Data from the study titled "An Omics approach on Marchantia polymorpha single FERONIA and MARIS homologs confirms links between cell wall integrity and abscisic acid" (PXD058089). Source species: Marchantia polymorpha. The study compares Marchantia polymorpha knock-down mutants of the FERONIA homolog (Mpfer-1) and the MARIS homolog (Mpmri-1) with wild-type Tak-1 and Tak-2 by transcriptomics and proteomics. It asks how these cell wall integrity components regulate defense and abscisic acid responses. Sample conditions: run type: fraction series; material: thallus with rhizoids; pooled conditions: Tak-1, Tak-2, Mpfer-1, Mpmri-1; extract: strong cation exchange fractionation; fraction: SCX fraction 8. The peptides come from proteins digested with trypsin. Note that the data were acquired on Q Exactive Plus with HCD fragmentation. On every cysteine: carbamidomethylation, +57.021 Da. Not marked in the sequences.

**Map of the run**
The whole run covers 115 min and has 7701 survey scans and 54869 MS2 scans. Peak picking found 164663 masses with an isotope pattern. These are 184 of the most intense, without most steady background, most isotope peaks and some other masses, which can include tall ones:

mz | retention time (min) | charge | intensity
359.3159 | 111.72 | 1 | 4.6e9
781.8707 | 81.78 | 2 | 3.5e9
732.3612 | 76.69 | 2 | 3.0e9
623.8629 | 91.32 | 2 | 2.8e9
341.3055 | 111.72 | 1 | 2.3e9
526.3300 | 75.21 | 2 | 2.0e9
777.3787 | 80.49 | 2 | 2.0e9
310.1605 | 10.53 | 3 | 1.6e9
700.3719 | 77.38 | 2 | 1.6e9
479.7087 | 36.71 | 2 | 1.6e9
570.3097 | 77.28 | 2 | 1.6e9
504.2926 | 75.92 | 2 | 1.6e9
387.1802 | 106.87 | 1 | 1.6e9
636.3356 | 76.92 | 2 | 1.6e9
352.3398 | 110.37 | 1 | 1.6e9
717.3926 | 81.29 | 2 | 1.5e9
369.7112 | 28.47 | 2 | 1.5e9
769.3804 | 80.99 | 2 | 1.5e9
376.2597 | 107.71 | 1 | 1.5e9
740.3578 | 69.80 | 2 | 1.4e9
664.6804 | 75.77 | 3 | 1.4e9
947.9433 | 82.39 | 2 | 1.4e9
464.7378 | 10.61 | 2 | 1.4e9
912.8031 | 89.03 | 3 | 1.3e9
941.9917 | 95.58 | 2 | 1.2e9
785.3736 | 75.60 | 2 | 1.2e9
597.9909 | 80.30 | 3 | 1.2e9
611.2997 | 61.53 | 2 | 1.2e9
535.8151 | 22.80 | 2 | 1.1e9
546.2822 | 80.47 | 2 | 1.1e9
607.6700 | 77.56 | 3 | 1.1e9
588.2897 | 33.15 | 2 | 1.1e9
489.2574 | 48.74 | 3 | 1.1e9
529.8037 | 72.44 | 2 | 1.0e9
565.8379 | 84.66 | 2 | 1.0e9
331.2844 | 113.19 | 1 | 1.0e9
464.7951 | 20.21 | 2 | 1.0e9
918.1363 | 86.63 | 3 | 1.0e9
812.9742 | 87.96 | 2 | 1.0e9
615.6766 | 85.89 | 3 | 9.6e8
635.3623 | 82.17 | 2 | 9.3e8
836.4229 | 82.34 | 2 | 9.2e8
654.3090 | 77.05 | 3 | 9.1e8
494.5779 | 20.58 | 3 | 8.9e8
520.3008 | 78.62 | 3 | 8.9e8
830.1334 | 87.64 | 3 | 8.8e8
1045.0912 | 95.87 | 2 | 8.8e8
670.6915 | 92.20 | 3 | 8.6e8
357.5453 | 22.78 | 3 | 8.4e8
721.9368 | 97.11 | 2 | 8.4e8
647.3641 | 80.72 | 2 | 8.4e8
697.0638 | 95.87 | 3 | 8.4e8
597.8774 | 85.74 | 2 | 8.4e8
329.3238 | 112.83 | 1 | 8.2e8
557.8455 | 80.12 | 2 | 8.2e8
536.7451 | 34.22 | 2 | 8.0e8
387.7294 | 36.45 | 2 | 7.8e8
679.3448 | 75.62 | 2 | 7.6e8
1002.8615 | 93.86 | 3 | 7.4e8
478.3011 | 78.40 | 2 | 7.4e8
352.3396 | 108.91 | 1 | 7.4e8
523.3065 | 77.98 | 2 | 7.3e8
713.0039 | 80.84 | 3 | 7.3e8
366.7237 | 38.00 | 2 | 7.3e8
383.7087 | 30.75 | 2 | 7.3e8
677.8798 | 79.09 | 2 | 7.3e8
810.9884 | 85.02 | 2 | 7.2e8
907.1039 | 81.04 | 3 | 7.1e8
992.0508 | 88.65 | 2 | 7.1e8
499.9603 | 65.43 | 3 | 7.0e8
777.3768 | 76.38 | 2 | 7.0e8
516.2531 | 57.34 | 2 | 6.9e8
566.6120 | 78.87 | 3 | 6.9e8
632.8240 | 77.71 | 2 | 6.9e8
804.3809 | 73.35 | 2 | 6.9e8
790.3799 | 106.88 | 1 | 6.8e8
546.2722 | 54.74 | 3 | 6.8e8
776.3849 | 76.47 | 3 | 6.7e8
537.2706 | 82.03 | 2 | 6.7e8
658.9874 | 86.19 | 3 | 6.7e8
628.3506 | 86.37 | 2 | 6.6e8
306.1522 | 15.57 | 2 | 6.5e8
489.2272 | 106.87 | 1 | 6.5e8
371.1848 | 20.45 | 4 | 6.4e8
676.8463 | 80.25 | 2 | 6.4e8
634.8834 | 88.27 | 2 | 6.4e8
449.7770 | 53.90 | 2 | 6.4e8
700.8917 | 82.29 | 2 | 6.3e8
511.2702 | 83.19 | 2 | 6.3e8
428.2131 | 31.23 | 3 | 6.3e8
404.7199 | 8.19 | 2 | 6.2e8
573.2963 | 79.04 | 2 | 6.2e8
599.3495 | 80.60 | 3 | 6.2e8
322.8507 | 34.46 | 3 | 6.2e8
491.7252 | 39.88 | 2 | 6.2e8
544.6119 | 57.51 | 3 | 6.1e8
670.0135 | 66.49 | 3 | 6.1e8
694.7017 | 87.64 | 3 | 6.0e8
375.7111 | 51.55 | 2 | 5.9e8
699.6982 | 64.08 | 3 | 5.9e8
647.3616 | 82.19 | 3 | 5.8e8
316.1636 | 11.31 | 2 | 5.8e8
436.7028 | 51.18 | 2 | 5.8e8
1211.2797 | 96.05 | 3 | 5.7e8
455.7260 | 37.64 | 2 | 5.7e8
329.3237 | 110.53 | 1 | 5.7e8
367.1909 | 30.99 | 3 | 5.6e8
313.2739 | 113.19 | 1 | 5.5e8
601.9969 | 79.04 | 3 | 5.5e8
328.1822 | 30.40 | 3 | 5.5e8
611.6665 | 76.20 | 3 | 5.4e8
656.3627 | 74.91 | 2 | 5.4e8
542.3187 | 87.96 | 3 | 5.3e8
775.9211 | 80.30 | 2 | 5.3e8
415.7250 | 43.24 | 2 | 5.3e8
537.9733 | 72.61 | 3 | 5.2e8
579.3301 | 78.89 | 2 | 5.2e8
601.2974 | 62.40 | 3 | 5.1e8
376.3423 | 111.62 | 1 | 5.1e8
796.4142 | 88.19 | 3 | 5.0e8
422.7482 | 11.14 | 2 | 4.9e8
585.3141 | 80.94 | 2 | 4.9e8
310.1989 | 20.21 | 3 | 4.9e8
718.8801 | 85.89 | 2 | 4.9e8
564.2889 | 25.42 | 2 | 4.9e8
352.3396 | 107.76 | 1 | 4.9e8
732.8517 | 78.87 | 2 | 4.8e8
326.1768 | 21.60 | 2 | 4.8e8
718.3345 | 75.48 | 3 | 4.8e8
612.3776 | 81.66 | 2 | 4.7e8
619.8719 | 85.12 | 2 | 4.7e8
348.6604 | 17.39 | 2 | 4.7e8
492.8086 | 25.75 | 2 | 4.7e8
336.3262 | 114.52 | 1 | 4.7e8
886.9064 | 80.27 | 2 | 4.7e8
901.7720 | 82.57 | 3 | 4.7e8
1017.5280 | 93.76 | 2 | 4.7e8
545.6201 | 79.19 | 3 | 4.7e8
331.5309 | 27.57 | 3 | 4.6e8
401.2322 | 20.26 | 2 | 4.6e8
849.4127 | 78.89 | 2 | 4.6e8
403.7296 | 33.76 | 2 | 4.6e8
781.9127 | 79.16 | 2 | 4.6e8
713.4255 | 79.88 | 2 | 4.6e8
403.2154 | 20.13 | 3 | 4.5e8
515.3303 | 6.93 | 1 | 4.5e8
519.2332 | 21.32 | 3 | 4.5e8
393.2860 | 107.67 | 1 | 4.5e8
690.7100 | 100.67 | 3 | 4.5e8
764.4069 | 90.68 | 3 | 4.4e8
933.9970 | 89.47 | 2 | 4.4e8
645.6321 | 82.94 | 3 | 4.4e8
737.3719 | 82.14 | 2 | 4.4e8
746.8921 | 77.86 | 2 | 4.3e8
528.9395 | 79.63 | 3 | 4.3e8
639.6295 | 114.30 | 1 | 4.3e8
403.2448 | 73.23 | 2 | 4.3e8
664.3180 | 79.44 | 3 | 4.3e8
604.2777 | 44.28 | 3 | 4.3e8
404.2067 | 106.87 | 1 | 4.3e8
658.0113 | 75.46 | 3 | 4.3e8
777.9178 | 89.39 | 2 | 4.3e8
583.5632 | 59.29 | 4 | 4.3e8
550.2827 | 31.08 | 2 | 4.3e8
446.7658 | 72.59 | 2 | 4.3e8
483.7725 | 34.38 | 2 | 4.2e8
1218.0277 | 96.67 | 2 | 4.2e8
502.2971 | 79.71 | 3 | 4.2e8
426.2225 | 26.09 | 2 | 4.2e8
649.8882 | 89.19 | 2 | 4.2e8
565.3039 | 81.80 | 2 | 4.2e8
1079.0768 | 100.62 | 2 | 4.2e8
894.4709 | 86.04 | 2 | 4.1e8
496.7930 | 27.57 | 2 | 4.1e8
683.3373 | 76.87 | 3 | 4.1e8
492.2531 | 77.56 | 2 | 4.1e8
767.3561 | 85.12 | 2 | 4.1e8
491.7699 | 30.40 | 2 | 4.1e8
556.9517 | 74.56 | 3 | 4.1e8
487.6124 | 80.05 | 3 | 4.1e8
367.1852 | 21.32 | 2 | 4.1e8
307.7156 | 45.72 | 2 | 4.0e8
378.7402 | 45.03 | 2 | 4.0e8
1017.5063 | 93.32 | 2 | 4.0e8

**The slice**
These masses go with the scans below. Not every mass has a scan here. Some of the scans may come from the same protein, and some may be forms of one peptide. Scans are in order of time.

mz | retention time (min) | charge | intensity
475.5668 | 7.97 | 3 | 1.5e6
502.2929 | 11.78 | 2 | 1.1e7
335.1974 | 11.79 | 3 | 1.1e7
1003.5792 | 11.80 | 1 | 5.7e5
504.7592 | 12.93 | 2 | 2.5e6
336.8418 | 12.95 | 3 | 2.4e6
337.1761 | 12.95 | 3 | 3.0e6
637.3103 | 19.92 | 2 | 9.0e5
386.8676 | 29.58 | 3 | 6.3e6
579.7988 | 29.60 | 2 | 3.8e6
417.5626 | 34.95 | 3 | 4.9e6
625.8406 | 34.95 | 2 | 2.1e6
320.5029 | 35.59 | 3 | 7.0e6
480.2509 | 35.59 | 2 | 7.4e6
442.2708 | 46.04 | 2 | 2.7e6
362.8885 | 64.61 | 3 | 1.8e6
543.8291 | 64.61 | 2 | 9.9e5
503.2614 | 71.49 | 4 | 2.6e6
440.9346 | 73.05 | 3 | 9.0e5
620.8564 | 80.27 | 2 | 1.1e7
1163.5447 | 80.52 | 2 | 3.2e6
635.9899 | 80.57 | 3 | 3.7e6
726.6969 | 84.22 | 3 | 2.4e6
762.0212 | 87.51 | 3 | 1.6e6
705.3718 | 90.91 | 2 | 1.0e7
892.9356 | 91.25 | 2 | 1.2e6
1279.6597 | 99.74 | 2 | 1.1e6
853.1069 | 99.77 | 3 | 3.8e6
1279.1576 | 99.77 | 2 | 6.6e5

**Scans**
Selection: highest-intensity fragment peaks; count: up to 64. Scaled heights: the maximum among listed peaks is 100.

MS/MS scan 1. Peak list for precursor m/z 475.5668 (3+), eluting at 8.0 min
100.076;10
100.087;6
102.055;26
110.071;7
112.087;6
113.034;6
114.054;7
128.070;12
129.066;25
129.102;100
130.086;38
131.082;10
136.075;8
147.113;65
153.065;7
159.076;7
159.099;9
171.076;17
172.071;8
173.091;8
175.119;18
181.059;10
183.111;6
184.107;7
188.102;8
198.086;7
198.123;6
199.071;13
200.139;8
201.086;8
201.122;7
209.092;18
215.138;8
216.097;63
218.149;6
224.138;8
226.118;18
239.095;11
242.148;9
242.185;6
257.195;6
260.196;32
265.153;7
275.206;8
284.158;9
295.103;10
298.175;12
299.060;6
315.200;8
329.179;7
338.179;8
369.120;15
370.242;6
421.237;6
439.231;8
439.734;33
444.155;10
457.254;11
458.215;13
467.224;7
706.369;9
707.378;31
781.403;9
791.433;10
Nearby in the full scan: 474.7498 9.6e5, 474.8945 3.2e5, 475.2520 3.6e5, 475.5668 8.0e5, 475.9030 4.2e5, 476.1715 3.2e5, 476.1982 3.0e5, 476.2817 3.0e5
Matches: unassigned

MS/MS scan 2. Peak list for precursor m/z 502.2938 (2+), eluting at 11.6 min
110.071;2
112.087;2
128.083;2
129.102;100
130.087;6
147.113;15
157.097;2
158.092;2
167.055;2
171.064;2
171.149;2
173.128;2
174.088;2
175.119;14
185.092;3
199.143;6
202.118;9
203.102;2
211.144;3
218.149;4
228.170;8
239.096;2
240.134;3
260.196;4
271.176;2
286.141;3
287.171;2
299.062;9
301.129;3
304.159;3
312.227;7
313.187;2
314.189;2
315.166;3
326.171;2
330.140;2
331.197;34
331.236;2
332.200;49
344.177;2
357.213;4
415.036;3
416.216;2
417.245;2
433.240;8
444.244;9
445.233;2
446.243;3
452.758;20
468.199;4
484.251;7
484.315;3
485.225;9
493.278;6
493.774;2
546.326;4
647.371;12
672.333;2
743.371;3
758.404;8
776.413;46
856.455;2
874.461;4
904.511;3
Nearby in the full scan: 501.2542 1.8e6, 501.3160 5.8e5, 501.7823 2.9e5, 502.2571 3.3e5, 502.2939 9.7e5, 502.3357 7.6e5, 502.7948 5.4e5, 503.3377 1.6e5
Matches: {"VKETLTNAK": "99%"}
Source protein: Uncharacterized protein (AXG93_4360s1010, A0A176W2R1)
Marked peaks: 129.102 y1-H2O; 130.087 y1-NH3; 147.113 y1; 211.144 b2-NH3; 218.149 y2; 228.170 b2; 315.166 y3-NH3; 357.213 b3; 416.216 y4-NH3; 433.240 y4; 444.244 y8-NH3²⁺; 452.758 y8²⁺; 493.774 prec-NH3²⁺; 546.326 y5; 647.371 y6; 758.404 y7-H2O; 776.413 y7; 904.511 y8

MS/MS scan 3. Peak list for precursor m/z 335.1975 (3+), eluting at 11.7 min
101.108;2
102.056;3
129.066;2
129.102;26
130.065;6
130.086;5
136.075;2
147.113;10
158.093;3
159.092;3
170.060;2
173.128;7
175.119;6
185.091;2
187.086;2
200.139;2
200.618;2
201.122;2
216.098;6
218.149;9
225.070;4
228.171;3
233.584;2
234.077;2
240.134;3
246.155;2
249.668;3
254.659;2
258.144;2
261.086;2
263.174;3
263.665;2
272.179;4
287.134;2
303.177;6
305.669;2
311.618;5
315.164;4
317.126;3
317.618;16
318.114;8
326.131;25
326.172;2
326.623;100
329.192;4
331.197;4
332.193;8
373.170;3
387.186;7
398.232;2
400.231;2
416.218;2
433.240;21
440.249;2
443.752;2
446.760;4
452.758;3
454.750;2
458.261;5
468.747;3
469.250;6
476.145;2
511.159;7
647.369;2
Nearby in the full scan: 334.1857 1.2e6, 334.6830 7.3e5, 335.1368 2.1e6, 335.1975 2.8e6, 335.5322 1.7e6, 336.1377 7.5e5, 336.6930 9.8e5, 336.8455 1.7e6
Same neutral mass as scan 2, at another charge and at about the same time. Shared peaks include scan 2's b2, y1, y2, y4, y6 and y8²⁺.
Matches: {"VKETLTNAK": "99%"}
Source protein: Uncharacterized protein (AXG93_4360s1010, A0A176W2R1)
Marked peaks: 101.108 imm(K); 102.056 imm(E); 129.102 y1-H2O; 130.086 y1-NH3; 147.113 y1; 200.139 y2-H2O; 201.122 y2-NH3; 218.149 y2; 228.171 b2; 287.134 int. TNA; 315.164 y3-NH3; 329.192 prec-H2O³⁺; 332.193 y3; 416.218 y4-NH3; 433.240 y4; 440.249 b4-H2O; 443.752 y8-H2O²⁺; 452.758 y8²⁺; 458.261 b4; 647.369 y6

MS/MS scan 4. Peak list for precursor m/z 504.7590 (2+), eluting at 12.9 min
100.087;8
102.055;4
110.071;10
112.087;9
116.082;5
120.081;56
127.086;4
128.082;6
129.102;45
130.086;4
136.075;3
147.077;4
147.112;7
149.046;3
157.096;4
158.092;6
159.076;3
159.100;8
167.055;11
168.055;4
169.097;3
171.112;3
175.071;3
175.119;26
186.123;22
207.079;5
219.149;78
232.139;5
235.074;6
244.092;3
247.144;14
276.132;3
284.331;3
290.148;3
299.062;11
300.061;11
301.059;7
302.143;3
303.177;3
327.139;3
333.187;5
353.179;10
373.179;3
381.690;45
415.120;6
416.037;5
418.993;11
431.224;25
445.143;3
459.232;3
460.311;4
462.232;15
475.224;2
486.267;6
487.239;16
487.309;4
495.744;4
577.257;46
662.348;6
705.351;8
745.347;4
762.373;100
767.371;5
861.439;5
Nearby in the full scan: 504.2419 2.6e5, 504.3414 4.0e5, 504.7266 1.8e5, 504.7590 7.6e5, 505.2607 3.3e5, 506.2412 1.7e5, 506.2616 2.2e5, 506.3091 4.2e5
Matches: {"FVGKDETGR": "99%"}
Source protein: CTP synthase (AXG93_1923s1840, A0A176VDH8)
Marked peaks: 102.055 imm(E); 112.087 imm(R-NH3); 120.081 imm(F); 129.102 int. VG-CO; 157.096 int. VG; 158.092 y1-NH3; 159.076 int. TG; 175.119 y1; 186.123 int. GK; 219.149 a2; 232.139 y2; 247.144 b2; 333.187 y3; 353.179 y6²⁺; 373.179 y7-NH3²⁺; 381.690 y7²⁺; 431.224 y8²⁺; 462.232 y4; 577.257 y5; 705.351 y6; 745.347 y7-NH3; 762.373 y7; 861.439 y8

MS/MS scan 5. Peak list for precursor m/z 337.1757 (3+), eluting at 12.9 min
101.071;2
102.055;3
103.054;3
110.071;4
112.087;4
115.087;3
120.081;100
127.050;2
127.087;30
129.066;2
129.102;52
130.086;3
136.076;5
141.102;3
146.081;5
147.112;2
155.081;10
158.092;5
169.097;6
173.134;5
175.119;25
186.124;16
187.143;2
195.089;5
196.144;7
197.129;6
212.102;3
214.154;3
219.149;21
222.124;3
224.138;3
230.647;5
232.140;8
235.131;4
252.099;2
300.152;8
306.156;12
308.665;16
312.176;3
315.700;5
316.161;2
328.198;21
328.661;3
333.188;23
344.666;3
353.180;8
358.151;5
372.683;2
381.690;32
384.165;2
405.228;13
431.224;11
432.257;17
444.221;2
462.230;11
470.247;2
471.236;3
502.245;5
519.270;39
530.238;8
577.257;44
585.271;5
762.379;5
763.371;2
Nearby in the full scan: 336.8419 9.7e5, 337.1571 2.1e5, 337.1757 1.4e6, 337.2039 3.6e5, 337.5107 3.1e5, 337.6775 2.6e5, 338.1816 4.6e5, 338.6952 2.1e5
Matches: {"FVGKDETGR as its M+1 isotope": "99%"}
Source protein: CTP synthase (AXG93_1923s1840, A0A176VDH8)
Marked peaks: 102.055 imm(E); 112.087 imm(R-NH3); 120.081 imm(F); 158.092 y1-NH3; 175.119 y1; 186.124 int. GK; 219.149 a2; 232.140 y2; 316.161 y3-NH3; 333.188 y3; 344.666 y6-NH3²⁺; 353.180 y6²⁺; 372.683 y7-H2O²⁺; 381.690 y7²⁺; 431.224 y8²⁺; 432.257 b4; 444.221 y4-H2O; 462.230 y4; 577.257 y5; 762.379 y7

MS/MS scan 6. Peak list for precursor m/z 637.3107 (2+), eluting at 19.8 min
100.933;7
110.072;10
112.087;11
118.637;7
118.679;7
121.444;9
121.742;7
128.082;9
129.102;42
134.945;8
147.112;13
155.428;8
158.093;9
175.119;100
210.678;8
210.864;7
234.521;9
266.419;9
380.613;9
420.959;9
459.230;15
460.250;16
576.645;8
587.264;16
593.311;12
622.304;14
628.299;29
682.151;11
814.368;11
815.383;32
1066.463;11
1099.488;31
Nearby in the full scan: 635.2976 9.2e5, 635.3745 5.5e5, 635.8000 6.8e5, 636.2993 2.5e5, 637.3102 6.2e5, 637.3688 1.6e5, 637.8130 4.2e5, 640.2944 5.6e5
Matches: {"SSAGRPEELGDR": "75%", "something unlisted": "25%"}
Source protein: Methyltransferase type 11 domain-containing protein (Mp_4g06950, A0AAF6B793), if the peptide is right
Marked peaks: 112.087 imm(R-NH3); 158.093 y1-NH3; 175.119 y1; 459.230 b5; 460.250 y4; 628.299 prec-H2O²⁺; 814.368 b8; 815.383 y7

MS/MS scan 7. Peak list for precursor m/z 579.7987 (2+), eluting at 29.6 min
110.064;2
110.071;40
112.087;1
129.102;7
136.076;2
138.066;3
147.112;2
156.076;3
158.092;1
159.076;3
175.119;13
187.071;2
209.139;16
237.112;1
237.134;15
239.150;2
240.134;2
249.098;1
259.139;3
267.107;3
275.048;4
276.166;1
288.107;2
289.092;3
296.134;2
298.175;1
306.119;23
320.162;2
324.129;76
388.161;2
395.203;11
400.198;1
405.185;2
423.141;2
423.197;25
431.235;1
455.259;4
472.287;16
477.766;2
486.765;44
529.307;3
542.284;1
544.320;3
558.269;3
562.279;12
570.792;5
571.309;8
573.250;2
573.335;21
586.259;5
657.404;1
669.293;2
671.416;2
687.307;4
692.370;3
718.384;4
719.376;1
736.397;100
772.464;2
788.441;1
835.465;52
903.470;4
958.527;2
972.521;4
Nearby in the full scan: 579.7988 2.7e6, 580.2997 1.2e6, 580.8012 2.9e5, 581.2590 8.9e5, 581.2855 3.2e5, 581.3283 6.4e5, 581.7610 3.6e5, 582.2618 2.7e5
Matches: {"GEHVYTPVTR": "99%"}
Source protein: Peptidase A1 domain-containing protein (AXG93_2255s1050, A0A176W896)
Marked peaks: 110.071 imm(H); 112.087 imm(R-NH3); 136.076 imm(Y); 158.092 y1-NH3; 159.076 a2; 175.119 y1; 187.071 b2; 209.139 int. HV-CO; 237.134 int. HV; 249.098 int. EH-H2O; 259.139 y2-NH3; 267.107 int. EH; 276.166 y2; 296.134 a3; 298.175 int. TPV; 306.119 b3-H2O; 324.129 b3; 395.203 a4; 400.198 int. HVY; 405.185 b4-H2O; 423.197 b4; 455.259 y4-NH3; 472.287 y4; 486.765 y8²⁺; 542.284 y9-H2O²⁺; 558.269 a5; 570.792 prec-H2O²⁺; 573.335 y5; 586.259 b5; 669.293 b6-H2O; 687.307 b6; 718.384 y6-H2O; 719.376 y6-NH3; 736.397 y6; 835.465 y7; 972.521 y8
Looks chimeric with: QKDMLLQQR/2 at m/z 580.32, with 431.235 y3; 544.320 y4; 657.404 y5; 788.441 y6; 903.470 y7

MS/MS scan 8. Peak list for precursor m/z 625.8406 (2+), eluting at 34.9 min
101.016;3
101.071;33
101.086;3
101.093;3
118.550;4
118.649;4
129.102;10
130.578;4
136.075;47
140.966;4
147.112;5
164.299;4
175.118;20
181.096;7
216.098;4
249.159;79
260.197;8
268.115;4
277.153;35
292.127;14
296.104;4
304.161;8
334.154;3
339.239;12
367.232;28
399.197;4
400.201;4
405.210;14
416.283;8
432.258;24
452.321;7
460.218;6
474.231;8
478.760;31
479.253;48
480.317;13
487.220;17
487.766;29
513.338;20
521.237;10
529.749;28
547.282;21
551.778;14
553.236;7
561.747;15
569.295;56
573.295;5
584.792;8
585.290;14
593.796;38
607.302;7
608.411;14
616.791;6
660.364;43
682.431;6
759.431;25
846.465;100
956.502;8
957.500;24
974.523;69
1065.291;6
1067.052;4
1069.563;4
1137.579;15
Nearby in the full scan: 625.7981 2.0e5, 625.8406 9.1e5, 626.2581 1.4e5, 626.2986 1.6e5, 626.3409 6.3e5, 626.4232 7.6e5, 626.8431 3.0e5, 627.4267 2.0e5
Matches: {"IYQSVIDKER": "99%"}
Source protein: CTP synthase (AXG93_1923s1840, A0A176VDH8)
Marked peaks: 101.071 imm(Q); 136.075 imm(Y); 175.118 y1; 216.098 int. QS; 249.159 a2; 277.153 b2; 292.127 int. YQ; 304.161 y2; 405.210 b3; 432.258 y3; 474.231 b4-H2O; 478.760 y8-H2O²⁺; 479.253 y8-NH3²⁺; 487.766 y8²⁺; 547.282 y4; 569.295 y9²⁺; 573.295 b5-H2O; 660.364 y5; 759.431 y6; 846.465 y7; 956.502 y8-H2O; 957.500 y8-NH3; 974.523 y8; 1137.579 y9

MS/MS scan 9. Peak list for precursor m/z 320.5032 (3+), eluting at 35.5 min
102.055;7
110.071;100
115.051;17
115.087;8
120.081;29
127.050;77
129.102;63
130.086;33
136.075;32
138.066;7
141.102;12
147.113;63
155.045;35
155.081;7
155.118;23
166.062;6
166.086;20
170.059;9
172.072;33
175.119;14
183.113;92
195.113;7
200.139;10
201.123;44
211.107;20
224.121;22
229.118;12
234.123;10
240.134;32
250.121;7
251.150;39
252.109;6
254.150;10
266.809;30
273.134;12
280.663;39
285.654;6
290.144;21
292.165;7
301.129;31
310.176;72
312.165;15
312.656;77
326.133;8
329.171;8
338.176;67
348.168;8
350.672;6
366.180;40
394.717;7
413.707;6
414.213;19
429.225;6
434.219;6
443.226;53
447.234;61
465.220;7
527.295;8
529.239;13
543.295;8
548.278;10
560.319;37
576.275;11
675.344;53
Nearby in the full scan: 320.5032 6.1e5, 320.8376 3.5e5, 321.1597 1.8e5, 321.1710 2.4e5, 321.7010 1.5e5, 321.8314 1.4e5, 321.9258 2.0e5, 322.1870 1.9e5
Matches: {"GNLDLHYK": "99%"}
Source protein: protein disulfide-isomerase (Mp_5g24090, A0AAF6BLQ0)
Marked peaks: 110.071 imm(H); 129.102 y1-H2O; 130.086 y1-NH3; 136.075 imm(Y); 147.113 y1; 155.045 b2-NH3; 172.072 b2; 201.123 int. LD-CO; 224.121 y3²⁺; 229.118 int. LD; 251.150 int. LH; 273.134 int. HY-CO; 280.663 y4²⁺; 292.165 y2-H2O; 301.129 int. HY; 310.176 y2; 329.171 y5-H2O²⁺; 338.176 y5²⁺; 366.180 int. DLH; 394.717 y6²⁺; 414.213 int. LHY; 429.225 y3-H2O; 443.226 y7-NH3²⁺; 447.234 y3; 529.239 int. DLHY; 543.295 y4-NH3; 560.319 y4; 675.344 y5

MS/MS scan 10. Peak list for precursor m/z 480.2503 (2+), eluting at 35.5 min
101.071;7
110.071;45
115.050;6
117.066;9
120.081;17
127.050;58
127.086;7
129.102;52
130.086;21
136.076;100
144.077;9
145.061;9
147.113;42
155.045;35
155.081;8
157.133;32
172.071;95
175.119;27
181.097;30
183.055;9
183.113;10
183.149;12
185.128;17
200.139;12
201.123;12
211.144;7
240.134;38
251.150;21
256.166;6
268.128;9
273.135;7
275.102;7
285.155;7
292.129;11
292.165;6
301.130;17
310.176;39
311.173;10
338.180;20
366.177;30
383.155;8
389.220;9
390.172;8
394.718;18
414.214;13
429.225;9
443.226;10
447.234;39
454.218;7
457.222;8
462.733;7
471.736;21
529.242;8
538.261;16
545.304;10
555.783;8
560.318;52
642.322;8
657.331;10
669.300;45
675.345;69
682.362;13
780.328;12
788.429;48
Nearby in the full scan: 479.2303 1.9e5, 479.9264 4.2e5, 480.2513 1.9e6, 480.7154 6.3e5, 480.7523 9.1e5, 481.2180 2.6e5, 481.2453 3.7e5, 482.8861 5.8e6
The same neutral mass as scan 9, at another charge and at about the same time. The peaks in common include scan 9's b2, y1, y2, y3, y4, y5, y5²⁺ and y6²⁺.
Matches: {"GNLDLHYK": "99%"}
Source protein: protein disulfide-isomerase (Mp_5g24090, A0AAF6BLQ0)
Marked peaks: 110.071 imm(H); 129.102 y1-H2O; 130.086 y1-NH3; 136.076 imm(Y); 144.077 a2; 147.113 y1; 155.045 b2-NH3; 172.071 b2; 251.150 int. LH; 268.128 b3-NH3; 273.135 int. HY-CO; 285.155 b3; 292.165 y2-H2O; 301.130 int. HY; 310.176 y2; 338.180 y5²⁺; 366.177 int. DLH; 383.155 b4-NH3; 394.718 y6²⁺; 414.214 int. LHY; 429.225 y3-H2O; 443.226 y7-NH3²⁺; 447.234 y3; 471.736 prec-NH3²⁺; 529.242 int. DLHY; 560.318 y4; 657.331 y5-H2O; 675.345 y5; 788.429 y6

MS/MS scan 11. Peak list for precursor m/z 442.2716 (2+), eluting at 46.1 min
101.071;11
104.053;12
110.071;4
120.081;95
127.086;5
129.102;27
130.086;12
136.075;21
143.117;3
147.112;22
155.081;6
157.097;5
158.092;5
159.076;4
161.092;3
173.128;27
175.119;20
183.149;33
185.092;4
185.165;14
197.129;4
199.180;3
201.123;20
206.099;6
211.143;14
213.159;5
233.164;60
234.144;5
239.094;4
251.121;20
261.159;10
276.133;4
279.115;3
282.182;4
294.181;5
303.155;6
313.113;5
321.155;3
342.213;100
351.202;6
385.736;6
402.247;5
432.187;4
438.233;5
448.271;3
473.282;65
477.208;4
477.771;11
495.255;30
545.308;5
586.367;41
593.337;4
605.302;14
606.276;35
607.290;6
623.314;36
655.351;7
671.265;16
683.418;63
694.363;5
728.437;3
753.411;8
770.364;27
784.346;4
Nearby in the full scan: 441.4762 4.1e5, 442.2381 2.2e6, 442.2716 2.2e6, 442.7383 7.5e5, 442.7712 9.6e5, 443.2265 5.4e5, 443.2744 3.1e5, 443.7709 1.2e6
Matches: {"ISPLAQVR": "99%"}
Source protein: Methyltransferase type 11 domain-containing protein (Mp_4g06950, A0AAF6B793)
Marked peaks: 101.071 imm(Q); 158.092 y1-NH3; 173.128 a2; 175.119 y1; 201.123 b2; 282.182 int. PLA; 342.213 y6²⁺; 402.247 y3; 473.282 y4; 586.367 y5; 683.418 y6
Looks chimeric with: LFQGSGFK/2 at m/z 442.24, with 147.112 y1; 261.159 b2; 294.181 y2; 351.202 y3; 438.233 y4; 495.255 y5; 623.314 y6

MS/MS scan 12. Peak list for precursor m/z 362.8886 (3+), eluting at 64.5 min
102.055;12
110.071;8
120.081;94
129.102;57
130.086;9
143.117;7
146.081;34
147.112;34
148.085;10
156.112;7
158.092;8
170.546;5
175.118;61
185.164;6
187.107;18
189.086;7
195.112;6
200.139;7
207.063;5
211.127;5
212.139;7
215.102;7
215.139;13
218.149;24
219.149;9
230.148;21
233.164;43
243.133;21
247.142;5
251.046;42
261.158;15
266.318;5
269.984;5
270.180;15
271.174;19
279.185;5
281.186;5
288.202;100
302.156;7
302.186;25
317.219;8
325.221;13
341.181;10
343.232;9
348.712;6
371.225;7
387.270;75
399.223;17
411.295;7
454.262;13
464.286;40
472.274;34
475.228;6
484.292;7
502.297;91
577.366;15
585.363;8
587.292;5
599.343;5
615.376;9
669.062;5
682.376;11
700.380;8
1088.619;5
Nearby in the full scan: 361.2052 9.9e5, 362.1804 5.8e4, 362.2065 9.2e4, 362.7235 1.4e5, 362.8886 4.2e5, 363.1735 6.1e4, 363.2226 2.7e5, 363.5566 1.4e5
Matches: {"TKLELDVLR": "99%"}
Source protein: Xaa-Pro dipeptidase (AXG93_4448s1270, A0A176VE68)
Marked peaks: 102.055 imm(E); 158.092 y1-NH3; 175.118 y1; 187.107 int. DV-CO; 212.139 b2-H2O; 215.102 int. DV; 215.139 int. LE-CO; 230.148 b2; 243.133 int. LE; 271.174 y2-NH3; 288.202 y2; 325.221 b3-H2O; 343.232 b3; 371.225 int. KLE; 387.270 y3; 454.262 b4-H2O; 472.274 b4; 502.297 y4; 585.363 b5; 615.376 y5; 682.376 b6-H2O; 700.380 b6

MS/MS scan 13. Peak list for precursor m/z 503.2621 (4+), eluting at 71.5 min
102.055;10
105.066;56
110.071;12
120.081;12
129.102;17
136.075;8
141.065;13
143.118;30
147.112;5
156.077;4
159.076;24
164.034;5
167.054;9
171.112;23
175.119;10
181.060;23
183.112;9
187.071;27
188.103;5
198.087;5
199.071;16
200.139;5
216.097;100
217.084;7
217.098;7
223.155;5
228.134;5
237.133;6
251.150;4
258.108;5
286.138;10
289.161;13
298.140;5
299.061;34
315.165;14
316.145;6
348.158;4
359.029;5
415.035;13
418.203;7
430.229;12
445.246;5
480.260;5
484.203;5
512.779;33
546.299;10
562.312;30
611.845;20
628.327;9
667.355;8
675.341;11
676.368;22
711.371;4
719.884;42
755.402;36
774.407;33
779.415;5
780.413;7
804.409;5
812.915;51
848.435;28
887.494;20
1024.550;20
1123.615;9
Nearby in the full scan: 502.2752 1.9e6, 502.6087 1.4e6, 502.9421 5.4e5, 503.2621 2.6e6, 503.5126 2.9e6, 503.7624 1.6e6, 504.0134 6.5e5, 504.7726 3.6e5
Matches: {"SQVADASEVVHIVEKENR": "99%"}
Source protein: protein disulfide-isomerase (Mp_5g24090, A0AAF6BLQ0)
Marked peaks: 102.055 imm(E); 110.071 imm(H); 141.065 int. AS-H2O; 143.118 int. VA-CO; 159.076 int. AS; 171.112 int. VA; 175.119 y1; 187.071 int. AD; 188.103 a2; 198.087 b2-H2O; 199.071 b2-NH3; 200.139 int. QV-CO; 216.097 b2; 223.155 int. HI-CO; 228.134 int. QV; 237.133 int. VH; 251.150 int. HI; 258.108 int. ADA; 286.138 int. VAD; 289.161 y2; 298.140 b3-NH3; 315.165 b3; 418.203 y3; 480.260 y12³⁺; 484.203 b5-NH3; 512.779 y8²⁺; 546.299 y4; 562.312 y9²⁺; 611.845 y10²⁺; 675.341 y5; 676.368 y11²⁺; 711.371 y12-NH3²⁺; 719.884 y12²⁺; 755.402 y13²⁺; 774.407 y6; 804.409 y14-NH3²⁺; 812.915 y14²⁺; 848.435 y15²⁺; 887.494 y7; 1024.550 y8; 1123.615 y9

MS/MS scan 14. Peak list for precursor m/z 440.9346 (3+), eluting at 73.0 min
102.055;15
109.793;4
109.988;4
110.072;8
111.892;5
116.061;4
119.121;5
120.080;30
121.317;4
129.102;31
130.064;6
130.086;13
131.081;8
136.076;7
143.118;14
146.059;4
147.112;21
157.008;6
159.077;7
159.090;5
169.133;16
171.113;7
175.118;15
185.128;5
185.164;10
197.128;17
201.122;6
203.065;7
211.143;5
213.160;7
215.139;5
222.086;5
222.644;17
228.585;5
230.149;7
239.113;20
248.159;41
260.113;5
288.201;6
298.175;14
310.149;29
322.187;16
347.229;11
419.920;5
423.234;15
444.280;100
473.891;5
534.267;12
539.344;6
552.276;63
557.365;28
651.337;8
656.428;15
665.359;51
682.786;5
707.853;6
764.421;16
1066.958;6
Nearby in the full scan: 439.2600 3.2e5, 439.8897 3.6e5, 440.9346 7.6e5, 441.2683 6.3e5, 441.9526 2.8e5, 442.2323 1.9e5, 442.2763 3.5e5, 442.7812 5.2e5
Matches: {"THALEIVIPVTK": "99%"}
Source protein: Cation-transporting ATPase (AXG93_1200s1680, A0A176WM28)
Marked peaks: 102.055 imm(E); 110.072 imm(H); 129.102 y1-H2O; 130.086 y1-NH3; 147.112 y1; 169.133 int. PV-CO; 185.128 int. AL; 185.164 int. IV-CO; 197.128 int. PV; 201.122 int. VT; 211.143 int. IP; 213.160 int. IV; 222.644 y4²⁺; 230.149 y2-H2O; 239.113 b2; 248.159 y2; 298.175 int. PVT; 310.149 b3; 322.187 int. HAL; 347.229 y3; 423.234 b4; 444.280 y4; 534.267 b5-H2O; 552.276 b5; 557.365 y5; 656.428 y6; 665.359 b6; 764.421 b7

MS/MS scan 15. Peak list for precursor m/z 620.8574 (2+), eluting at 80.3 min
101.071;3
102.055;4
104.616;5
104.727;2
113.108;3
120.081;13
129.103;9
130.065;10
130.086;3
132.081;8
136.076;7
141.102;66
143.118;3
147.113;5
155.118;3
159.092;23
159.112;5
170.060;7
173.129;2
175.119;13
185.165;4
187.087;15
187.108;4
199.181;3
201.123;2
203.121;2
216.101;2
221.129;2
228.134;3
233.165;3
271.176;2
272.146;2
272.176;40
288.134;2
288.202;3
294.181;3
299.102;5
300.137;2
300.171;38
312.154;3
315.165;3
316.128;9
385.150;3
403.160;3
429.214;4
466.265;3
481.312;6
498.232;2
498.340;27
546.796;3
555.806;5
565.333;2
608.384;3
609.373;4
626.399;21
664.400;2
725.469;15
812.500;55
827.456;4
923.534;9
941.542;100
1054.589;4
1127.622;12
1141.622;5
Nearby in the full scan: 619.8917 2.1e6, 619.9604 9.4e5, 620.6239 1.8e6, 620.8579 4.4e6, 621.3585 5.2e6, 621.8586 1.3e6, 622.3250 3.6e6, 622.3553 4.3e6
Matches: {"IWESVQPLLR": "99%"}
Source protein: tRNA-binding domain-containing protein (AXG93_3911s1300, A0A176W313)
Marked peaks: 101.071 imm(Q); 102.055 imm(E); 159.092 imm(W); 175.119 y1; 228.134 int. VQ; 271.176 y2-NH3; 272.176 a2; 288.134 int. WE-CO; 288.202 y2; 300.171 b2; 315.165 int. SVQ; 316.128 int. WE; 385.150 int. WES-H2O; 403.160 int. WES; 429.214 b3; 481.312 y4-NH3; 498.232 b4-H2O; 498.340 y4; 555.806 y9-NH3²⁺; 609.373 y5-NH3; 626.399 y5; 725.469 y6; 812.500 y7; 923.534 y8-H2O; 941.542 y8; 1127.622 y9
Looks chimeric with: VSGGLYVVTAFK/2 at m/z 620.85, with 147.113 y1; 187.108 b2; 294.181 y2; 466.265 y4; 565.333 y5; 664.400 y6; 1054.589 y10; 1141.622 y11

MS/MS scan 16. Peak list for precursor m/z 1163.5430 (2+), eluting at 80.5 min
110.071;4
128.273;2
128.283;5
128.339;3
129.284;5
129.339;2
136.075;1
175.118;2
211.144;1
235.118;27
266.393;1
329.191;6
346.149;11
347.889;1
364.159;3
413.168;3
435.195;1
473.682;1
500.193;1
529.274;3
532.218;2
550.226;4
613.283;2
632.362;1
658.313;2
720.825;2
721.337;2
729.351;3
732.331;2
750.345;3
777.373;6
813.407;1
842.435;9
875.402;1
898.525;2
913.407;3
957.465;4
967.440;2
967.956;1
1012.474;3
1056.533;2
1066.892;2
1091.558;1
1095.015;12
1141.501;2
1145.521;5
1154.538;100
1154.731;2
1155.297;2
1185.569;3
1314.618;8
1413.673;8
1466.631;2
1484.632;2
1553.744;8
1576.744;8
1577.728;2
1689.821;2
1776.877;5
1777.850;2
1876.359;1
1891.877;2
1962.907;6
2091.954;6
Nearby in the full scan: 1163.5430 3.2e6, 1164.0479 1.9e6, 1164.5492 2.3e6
Matches: {"HPEADSLYVEEVDLAEAEGPR": "99%"}
Source protein: tRNA-binding domain-containing protein (AXG93_3911s1300, A0A176W313)
Marked peaks: 110.071 imm(H); 136.075 imm(Y); 175.118 y1; 235.118 b2; 329.191 y3; 346.149 b3-H2O; 364.159 b3; 413.168 int. PEAD; 435.195 b4; 500.193 int. PEADS; 529.274 y5; 532.218 b5-H2O; 550.226 b5; 613.283 int. PEADSL; 658.313 y6; 729.351 y7; 732.331 b7-H2O; 750.345 b7; 842.435 y8; 913.407 b8; 957.465 y9; 1012.474 b9; 1056.533 y10; 1095.015 y20²⁺; 1141.501 b10; 1154.538 prec-H2O²⁺; 1185.569 y11; 1314.618 y12; 1413.673 y13; 1466.631 b13-H2O; 1484.632 b13; 1576.744 y14; 1689.821 y15; 1776.877 y16; 1891.877 y17; 1962.907 y18; 2091.954 y19

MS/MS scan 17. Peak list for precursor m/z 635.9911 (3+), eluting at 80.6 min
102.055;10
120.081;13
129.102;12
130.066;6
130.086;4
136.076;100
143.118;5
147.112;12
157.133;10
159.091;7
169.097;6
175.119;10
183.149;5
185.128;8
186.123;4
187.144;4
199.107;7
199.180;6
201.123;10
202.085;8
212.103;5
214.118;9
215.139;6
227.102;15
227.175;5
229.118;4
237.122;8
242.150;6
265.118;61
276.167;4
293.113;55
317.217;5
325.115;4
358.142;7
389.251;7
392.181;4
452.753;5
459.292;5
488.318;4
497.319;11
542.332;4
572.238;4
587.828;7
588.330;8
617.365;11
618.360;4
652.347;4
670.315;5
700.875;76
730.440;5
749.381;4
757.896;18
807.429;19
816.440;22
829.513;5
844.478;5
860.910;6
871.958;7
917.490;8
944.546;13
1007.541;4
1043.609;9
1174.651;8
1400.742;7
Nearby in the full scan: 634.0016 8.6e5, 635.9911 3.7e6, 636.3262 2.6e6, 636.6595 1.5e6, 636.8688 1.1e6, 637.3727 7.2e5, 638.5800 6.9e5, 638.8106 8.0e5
Matches: {"YEVNPEMVDKLEAAGLK": "99%"}
Source protein: CTP synthase (AXG93_1923s1840, A0A176VDH8)
Marked peaks: 102.055 imm(E); 129.102 y1-H2O; 130.086 y1-NH3; 136.076 imm(Y); 147.112 y1; 186.123 int. VN-CO; 199.107 int. PE-CO; 201.123 int. EV-CO; 212.103 int. NP; 214.118 int. VN; 227.102 int. PE; 229.118 int. EV; 242.150 int. AGL; 265.118 a2; 293.113 b2; 317.217 y3; 358.142 int. PEM; 392.181 b3; 459.292 y5; 572.238 int. PEMVD; 587.828 y11²⁺; 588.330 y6; 652.347 y12²⁺; 700.875 y13²⁺; 749.381 y14-NH3²⁺; 757.896 y14²⁺; 807.429 y15²⁺; 829.513 y8; 871.958 y16²⁺; 944.546 y9; 1043.609 y10; 1174.651 y11; 1400.742 y13

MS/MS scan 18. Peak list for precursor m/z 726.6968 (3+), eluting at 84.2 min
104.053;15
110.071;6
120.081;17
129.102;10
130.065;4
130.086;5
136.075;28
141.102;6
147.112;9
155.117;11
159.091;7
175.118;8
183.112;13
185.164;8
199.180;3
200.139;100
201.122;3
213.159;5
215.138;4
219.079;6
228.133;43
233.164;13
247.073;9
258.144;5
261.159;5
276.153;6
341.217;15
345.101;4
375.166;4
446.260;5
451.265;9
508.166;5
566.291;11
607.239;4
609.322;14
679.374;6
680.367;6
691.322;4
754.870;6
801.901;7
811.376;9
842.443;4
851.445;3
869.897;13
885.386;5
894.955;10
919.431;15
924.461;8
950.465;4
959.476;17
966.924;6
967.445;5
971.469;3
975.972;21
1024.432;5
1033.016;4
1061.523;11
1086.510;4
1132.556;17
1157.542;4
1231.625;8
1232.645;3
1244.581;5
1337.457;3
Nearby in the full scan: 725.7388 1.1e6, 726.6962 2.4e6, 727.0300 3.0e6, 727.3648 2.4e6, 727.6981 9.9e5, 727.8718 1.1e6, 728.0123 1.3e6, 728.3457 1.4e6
Matches: {"NILVDDNYVAHLSDYGLEK": "99%"}
Source protein: Protein kinase domain-containing protein (Mp_7g06240, A0AAF6BWP8)
Marked peaks: 110.071 imm(H); 129.102 y1-H2O; 130.086 y1-NH3; 136.075 imm(Y); 147.112 y1; 183.112 int. LS-H2O; 185.164 int. LV-CO; 200.139 a2; 201.122 int. LS; 213.159 int. LV; 228.133 b2; 258.144 y2-H2O; 276.153 y2; 341.217 b3; 345.101 int. DDN; 446.260 y4; 508.166 int. DDNY; 609.322 y5; 754.870 y13²⁺; 811.376 y7; 869.897 y15²⁺; 919.431 y16²⁺; 924.461 y8; 975.972 y17²⁺; 1061.523 y9; 1132.556 y10; 1231.625 y11

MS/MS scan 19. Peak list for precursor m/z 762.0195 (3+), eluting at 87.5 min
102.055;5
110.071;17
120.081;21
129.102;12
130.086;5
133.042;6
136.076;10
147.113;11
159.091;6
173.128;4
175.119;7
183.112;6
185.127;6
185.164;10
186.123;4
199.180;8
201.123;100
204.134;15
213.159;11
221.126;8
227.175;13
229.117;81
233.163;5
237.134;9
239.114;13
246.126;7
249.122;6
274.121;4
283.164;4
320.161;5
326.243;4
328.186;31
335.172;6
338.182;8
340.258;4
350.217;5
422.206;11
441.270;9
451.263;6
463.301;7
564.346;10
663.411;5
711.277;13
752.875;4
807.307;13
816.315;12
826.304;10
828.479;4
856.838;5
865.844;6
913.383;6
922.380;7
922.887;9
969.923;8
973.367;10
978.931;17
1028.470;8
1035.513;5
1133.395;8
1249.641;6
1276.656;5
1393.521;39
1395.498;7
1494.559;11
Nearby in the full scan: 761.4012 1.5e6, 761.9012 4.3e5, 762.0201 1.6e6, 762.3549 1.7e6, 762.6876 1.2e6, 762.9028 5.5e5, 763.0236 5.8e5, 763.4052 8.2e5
Matches: {"DLVLLVHTPYCFDCESMGK": "99%"}
Source protein: protein disulfide-isomerase (Mp_5g24090, A0AAF6BLQ0)
Marked peaks: 102.055 imm(E); 110.071 imm(H); 120.081 imm(F); 129.102 y1-H2O; 130.086 y1-NH3; 133.042 imm(C(cam)); 136.076 imm(Y); 147.113 y1; 185.164 int. LV-CO; 186.123 y2-H2O; 199.180 int. LL-CO; 201.123 a2; 204.134 y2; 213.159 int. LV; 227.175 int. LL; 229.117 b2; 237.134 int. VH; 239.114 int. HT; 326.243 int. LVL; 328.186 b3; 335.172 y3; 338.182 int. VHT; 350.217 int. LVH; 422.206 y4; 441.270 b4; 451.263 int. LVHT; 463.301 int. LLVH; 711.277 y6; 807.307 y13-H2O²⁺; 816.315 y13²⁺; 826.304 y7; 856.838 y14-H2O²⁺; 865.844 y14²⁺; 913.383 y15-H2O²⁺; 922.380 y15²⁺; 922.887 y15²⁺ iso1; 969.923 y16-H2O²⁺; 973.367 y8; 978.931 y16²⁺; 1028.470 y17²⁺; 1133.395 y9; 1393.521 y11; 1494.559 y12

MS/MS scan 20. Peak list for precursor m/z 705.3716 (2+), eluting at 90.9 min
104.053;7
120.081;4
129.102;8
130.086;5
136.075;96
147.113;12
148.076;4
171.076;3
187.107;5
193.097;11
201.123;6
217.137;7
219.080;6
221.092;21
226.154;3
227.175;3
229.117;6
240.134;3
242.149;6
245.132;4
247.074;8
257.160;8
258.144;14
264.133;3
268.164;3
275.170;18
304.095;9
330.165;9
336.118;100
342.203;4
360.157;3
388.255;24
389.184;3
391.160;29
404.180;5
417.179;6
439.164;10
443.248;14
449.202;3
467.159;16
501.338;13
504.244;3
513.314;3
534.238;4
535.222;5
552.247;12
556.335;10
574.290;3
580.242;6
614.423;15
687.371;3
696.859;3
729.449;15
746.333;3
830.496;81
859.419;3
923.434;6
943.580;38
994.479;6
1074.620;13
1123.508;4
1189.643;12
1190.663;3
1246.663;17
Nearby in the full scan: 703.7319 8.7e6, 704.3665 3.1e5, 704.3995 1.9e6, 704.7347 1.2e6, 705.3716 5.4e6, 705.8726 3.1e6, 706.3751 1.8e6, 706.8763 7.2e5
Matches: {"YGDMITDLLLQK": "99%"}
Source protein: Peptidase A1 domain-containing protein (AXG93_2255s1050, A0A176W896)
Marked peaks: 104.053 imm(M); 129.102 y1-H2O; 130.086 y1-NH3; 136.075 imm(Y); 147.113 y1; 193.097 a2; 201.123 int. DL-CO; 217.137 int. MI-CO; 219.080 int. DM-CO; 221.092 b2; 227.175 int. LL; 229.117 int. DL; 242.149 int. LQ; 245.132 int. MI; 247.074 int. DM; 257.160 y2-H2O; 258.144 y2-NH3; 275.170 y2; 304.095 int. GDM; 330.165 int. ITD; 336.118 b3; 342.203 int. DLL; 360.157 int. DMI; 388.255 y3; 417.179 int. GDMI; 439.164 a4; 443.248 int. ITDL; 467.159 b4; 501.338 y4; 552.247 a5; 580.242 b5; 614.423 y5; 696.859 prec-NH3²⁺; 729.449 y6; 830.496 y7; 943.580 y8; 1074.620 y9; 1189.643 y10; 1246.663 y11

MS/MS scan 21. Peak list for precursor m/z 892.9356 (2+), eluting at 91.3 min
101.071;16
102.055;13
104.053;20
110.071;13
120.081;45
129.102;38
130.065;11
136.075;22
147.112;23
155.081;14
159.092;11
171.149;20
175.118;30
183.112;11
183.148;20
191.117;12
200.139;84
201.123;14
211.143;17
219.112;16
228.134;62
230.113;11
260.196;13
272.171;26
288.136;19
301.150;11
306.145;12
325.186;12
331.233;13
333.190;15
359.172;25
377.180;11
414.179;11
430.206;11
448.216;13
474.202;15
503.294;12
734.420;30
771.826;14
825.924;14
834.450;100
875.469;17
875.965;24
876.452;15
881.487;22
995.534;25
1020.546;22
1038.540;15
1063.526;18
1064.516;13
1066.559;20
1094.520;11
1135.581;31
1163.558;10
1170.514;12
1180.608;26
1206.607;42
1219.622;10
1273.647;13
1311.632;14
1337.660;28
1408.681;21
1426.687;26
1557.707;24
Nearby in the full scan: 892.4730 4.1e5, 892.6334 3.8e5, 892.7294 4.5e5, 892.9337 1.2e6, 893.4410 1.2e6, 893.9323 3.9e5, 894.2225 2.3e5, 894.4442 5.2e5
Matches: {"AFSAAMADSVPSFGLWK": "99%"}
Source protein: protein disulfide-isomerase (Mp_5g24090, A0AAF6BLQ0)
Marked peaks: 104.053 imm(M); 120.081 imm(F); 129.102 y1-H2O; 147.112 y1; 159.092 imm(W); 191.117 a2; 219.112 b2; 230.113 int. SAA; 288.136 b3-H2O; 306.145 b3; 333.190 y2; 359.172 b4-H2O; 377.180 b4; 430.206 b5-H2O; 448.216 b5; 503.294 y4; 834.450 y7; 1020.546 y9; 1135.581 y10; 1206.607 y11; 1337.660 y12; 1408.681 y13

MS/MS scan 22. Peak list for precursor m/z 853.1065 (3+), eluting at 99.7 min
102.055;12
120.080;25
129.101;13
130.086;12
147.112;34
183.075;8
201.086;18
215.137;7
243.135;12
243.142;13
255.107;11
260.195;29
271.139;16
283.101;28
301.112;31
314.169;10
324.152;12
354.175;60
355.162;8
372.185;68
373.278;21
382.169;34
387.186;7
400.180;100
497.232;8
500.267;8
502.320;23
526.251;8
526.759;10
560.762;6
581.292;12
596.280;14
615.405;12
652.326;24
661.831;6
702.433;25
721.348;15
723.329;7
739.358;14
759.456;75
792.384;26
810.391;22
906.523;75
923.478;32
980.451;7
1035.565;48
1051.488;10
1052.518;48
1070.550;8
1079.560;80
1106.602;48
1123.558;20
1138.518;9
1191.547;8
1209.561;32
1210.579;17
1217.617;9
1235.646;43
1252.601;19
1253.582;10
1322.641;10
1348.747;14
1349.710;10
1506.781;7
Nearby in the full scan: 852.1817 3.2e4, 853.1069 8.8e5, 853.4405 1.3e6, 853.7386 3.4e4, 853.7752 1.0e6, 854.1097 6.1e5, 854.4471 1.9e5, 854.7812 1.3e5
Matches: {"EGGGVPPEGSLASAIEAEFGSLEILK": "99%"}
Source protein: Superoxide dismutase (Mp_1g04300, A0AAF6ALE2)
Marked peaks: 102.055 a1; 120.080 imm(F); 129.101 y1-H2O; 130.086 y1-NH3; 147.112 y1; 183.075 int. EA-H2O; 201.086 int. EA; 215.137 int. IE-CO; 243.135 int. IE; 260.195 y2; 271.139 int. GGGV; 283.101 b4-H2O; 301.112 b4; 314.169 int. AIE; 324.152 int. PPE; 372.185 a5; 373.278 y3; 382.169 b5-H2O; 387.186 int. EGSL; 400.180 b5; 497.232 b6; 502.320 y4; 581.292 int. PPEGSL; 615.405 y5; 702.433 y6; 723.329 b8; 759.456 y7; 906.523 y8; 1035.565 y9; 1051.488 b12; 1070.550 y21-H2O²⁺; 1079.560 y21²⁺; 1106.602 y10; 1191.547 b14-H2O; 1209.561 b14; 1235.646 y11; 1322.641 b15; 1506.781 y14

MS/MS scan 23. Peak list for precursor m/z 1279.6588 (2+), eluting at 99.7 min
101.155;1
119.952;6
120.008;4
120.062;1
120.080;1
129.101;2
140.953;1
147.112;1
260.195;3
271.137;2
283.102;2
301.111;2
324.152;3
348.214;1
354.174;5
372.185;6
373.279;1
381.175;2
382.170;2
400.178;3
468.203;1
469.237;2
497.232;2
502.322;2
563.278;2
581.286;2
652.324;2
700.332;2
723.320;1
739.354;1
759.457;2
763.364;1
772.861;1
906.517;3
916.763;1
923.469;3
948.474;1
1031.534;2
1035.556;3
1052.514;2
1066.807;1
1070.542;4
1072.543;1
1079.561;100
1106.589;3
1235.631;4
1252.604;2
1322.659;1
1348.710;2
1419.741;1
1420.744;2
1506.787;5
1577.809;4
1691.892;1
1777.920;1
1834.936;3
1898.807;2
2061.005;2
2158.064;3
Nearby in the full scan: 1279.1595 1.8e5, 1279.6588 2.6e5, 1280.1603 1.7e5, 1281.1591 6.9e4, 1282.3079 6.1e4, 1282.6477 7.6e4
Matches: {"EGGGVPPEGSLASAIEAEFGSLEILK as its M+1 isotope": "99%"}
Source protein: Superoxide dismutase (Mp_1g04300, A0AAF6ALE2)
Marked peaks: 120.080 imm(F); 129.101 y1-H2O; 147.112 y1; 260.195 y2; 271.137 int. GGGV; 283.102 b4-H2O; 301.111 b4; 324.152 int. PPE; 372.185 a5; 373.279 y3; 381.175 int. PPEG; 382.170 b5-H2O; 400.178 b5; 468.203 int. PPEGS; 469.237 a6; 497.232 b6; 502.322 y4; 581.286 int. PPEGSL; 723.320 b8; 759.457 y7; 906.517 y8; 1035.556 y9; 1070.542 y21-H2O²⁺; 1079.561 y21²⁺; 1106.589 y10; 1235.631 y11; 1322.659 b15; 1348.710 y12; 1419.741 y13; 1420.744 y13 iso1; 1506.787 y14; 1577.809 y15; 1777.920 y17; 1834.936 y18; 2158.064 y21

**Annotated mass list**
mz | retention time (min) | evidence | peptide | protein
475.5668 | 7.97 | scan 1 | not assigned | -
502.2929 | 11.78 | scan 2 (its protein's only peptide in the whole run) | VKETLTNAK | Uncharacterized protein (A0A176W2R1) (rests on one peptide)
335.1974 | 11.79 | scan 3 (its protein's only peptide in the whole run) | VKETLTNAK | Uncharacterized protein (A0A176W2R1) (rests on one peptide)
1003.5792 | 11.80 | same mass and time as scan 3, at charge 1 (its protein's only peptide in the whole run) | VKETLTNAK | Uncharacterized protein (A0A176W2R1) (rests on one peptide)
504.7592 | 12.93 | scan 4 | FVGKDETGR | CTP synthase (A0A176VDH8)
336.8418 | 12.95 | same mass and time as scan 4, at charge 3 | FVGKDETGR | CTP synthase (A0A176VDH8)
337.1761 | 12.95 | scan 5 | FVGKDETGR as its M+1 isotope | CTP synthase (A0A176VDH8)
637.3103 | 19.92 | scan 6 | SSAGRPEELGDR (uncertain) | Methyltransferase type 11 domain-containing protein (A0AAF6B793), if the peptide is right
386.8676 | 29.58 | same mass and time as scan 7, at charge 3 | GEHVYTPVTR | Peptidase A1 domain-containing protein (A0A176W896)
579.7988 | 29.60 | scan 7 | GEHVYTPVTR | Peptidase A1 domain-containing protein (A0A176W896)
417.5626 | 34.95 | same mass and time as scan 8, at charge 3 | IYQSVIDKER | CTP synthase (A0A176VDH8)
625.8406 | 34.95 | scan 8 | IYQSVIDKER | CTP synthase (A0A176VDH8)
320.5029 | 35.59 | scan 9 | GNLDLHYK | protein disulfide-isomerase (A0AAF6BLQ0)
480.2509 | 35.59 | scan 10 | GNLDLHYK | protein disulfide-isomerase (A0AAF6BLQ0)
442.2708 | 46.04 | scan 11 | ISPLAQVR | Methyltransferase type 11 domain-containing protein (A0AAF6B793)
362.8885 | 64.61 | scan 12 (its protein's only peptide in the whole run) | TKLELDVLR | Xaa-Pro dipeptidase (A0A176VE68) (rests on one peptide)
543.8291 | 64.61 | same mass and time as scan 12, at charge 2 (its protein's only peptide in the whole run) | TKLELDVLR | Xaa-Pro dipeptidase (A0A176VE68) (rests on one peptide)
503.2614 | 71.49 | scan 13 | SQVADASEVVHIVEKENR | protein disulfide-isomerase (A0AAF6BLQ0)
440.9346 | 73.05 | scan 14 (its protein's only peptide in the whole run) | THALEIVIPVTK | Cation-transporting ATPase (A0A176WM28) (rests on one peptide)
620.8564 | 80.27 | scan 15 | IWESVQPLLR | tRNA-binding domain-containing protein (A0A176W313)
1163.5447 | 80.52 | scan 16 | HPEADSLYVEEVDLAEAEGPR | tRNA-binding domain-containing protein (A0A176W313)
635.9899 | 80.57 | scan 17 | YEVNPEMVDKLEAAGLK | CTP synthase (A0A176VDH8)
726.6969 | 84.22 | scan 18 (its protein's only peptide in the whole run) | NILVDDNYVAHLSDYGLEK | Protein kinase domain-containing protein (A0AAF6BWP8) (rests on one peptide)
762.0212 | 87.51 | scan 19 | DLVLLVHTPYCFDCESMGK | protein disulfide-isomerase (A0AAF6BLQ0)
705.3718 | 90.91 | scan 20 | YGDMITDLLLQK | Peptidase A1 domain-containing protein (A0A176W896)
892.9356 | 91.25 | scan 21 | AFSAAMADSVPSFGLWK | protein disulfide-isomerase (A0AAF6BLQ0)
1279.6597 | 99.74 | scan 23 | EGGGVPPEGSLASAIEAEFGSLEILK as its M+1 isotope | Superoxide dismutase (A0AAF6ALE2)
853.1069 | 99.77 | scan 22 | EGGGVPPEGSLASAIEAEFGSLEILK | Superoxide dismutase (A0AAF6ALE2)
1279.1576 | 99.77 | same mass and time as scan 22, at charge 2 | EGGGVPPEGSLASAIEAEFGSLEILK | Superoxide dismutase (A0AAF6ALE2)

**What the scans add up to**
- Scans 4, 5, 8 and 17: 3 peptides of CTP synthase (AXG93_1923s1840, A0A176VDH8). These scans cover residues 93-102 and 483-508 of its 684 residues.
- Scans 7 and 20: 2 peptides of Peptidase A1 domain-containing protein (AXG93_2255s1050, A0A176W896). These scans cover residues 291-300 and 367-378 of its 548 residues.
- Scans 9, 10, 13, 19 and 21: 4 peptides of protein disulfide-isomerase (Mp_5g24090, A0AAF6BLQ0). These scans cover residues 233-249, 386-393, 423-441 and 591-608 of its 626 residues.
- Scans 15 and 16: 2 peptides of tRNA-binding domain-containing protein (AXG93_3911s1300, A0A176W313). These scans cover residues 112-132 and 223-232 of its 322 residues.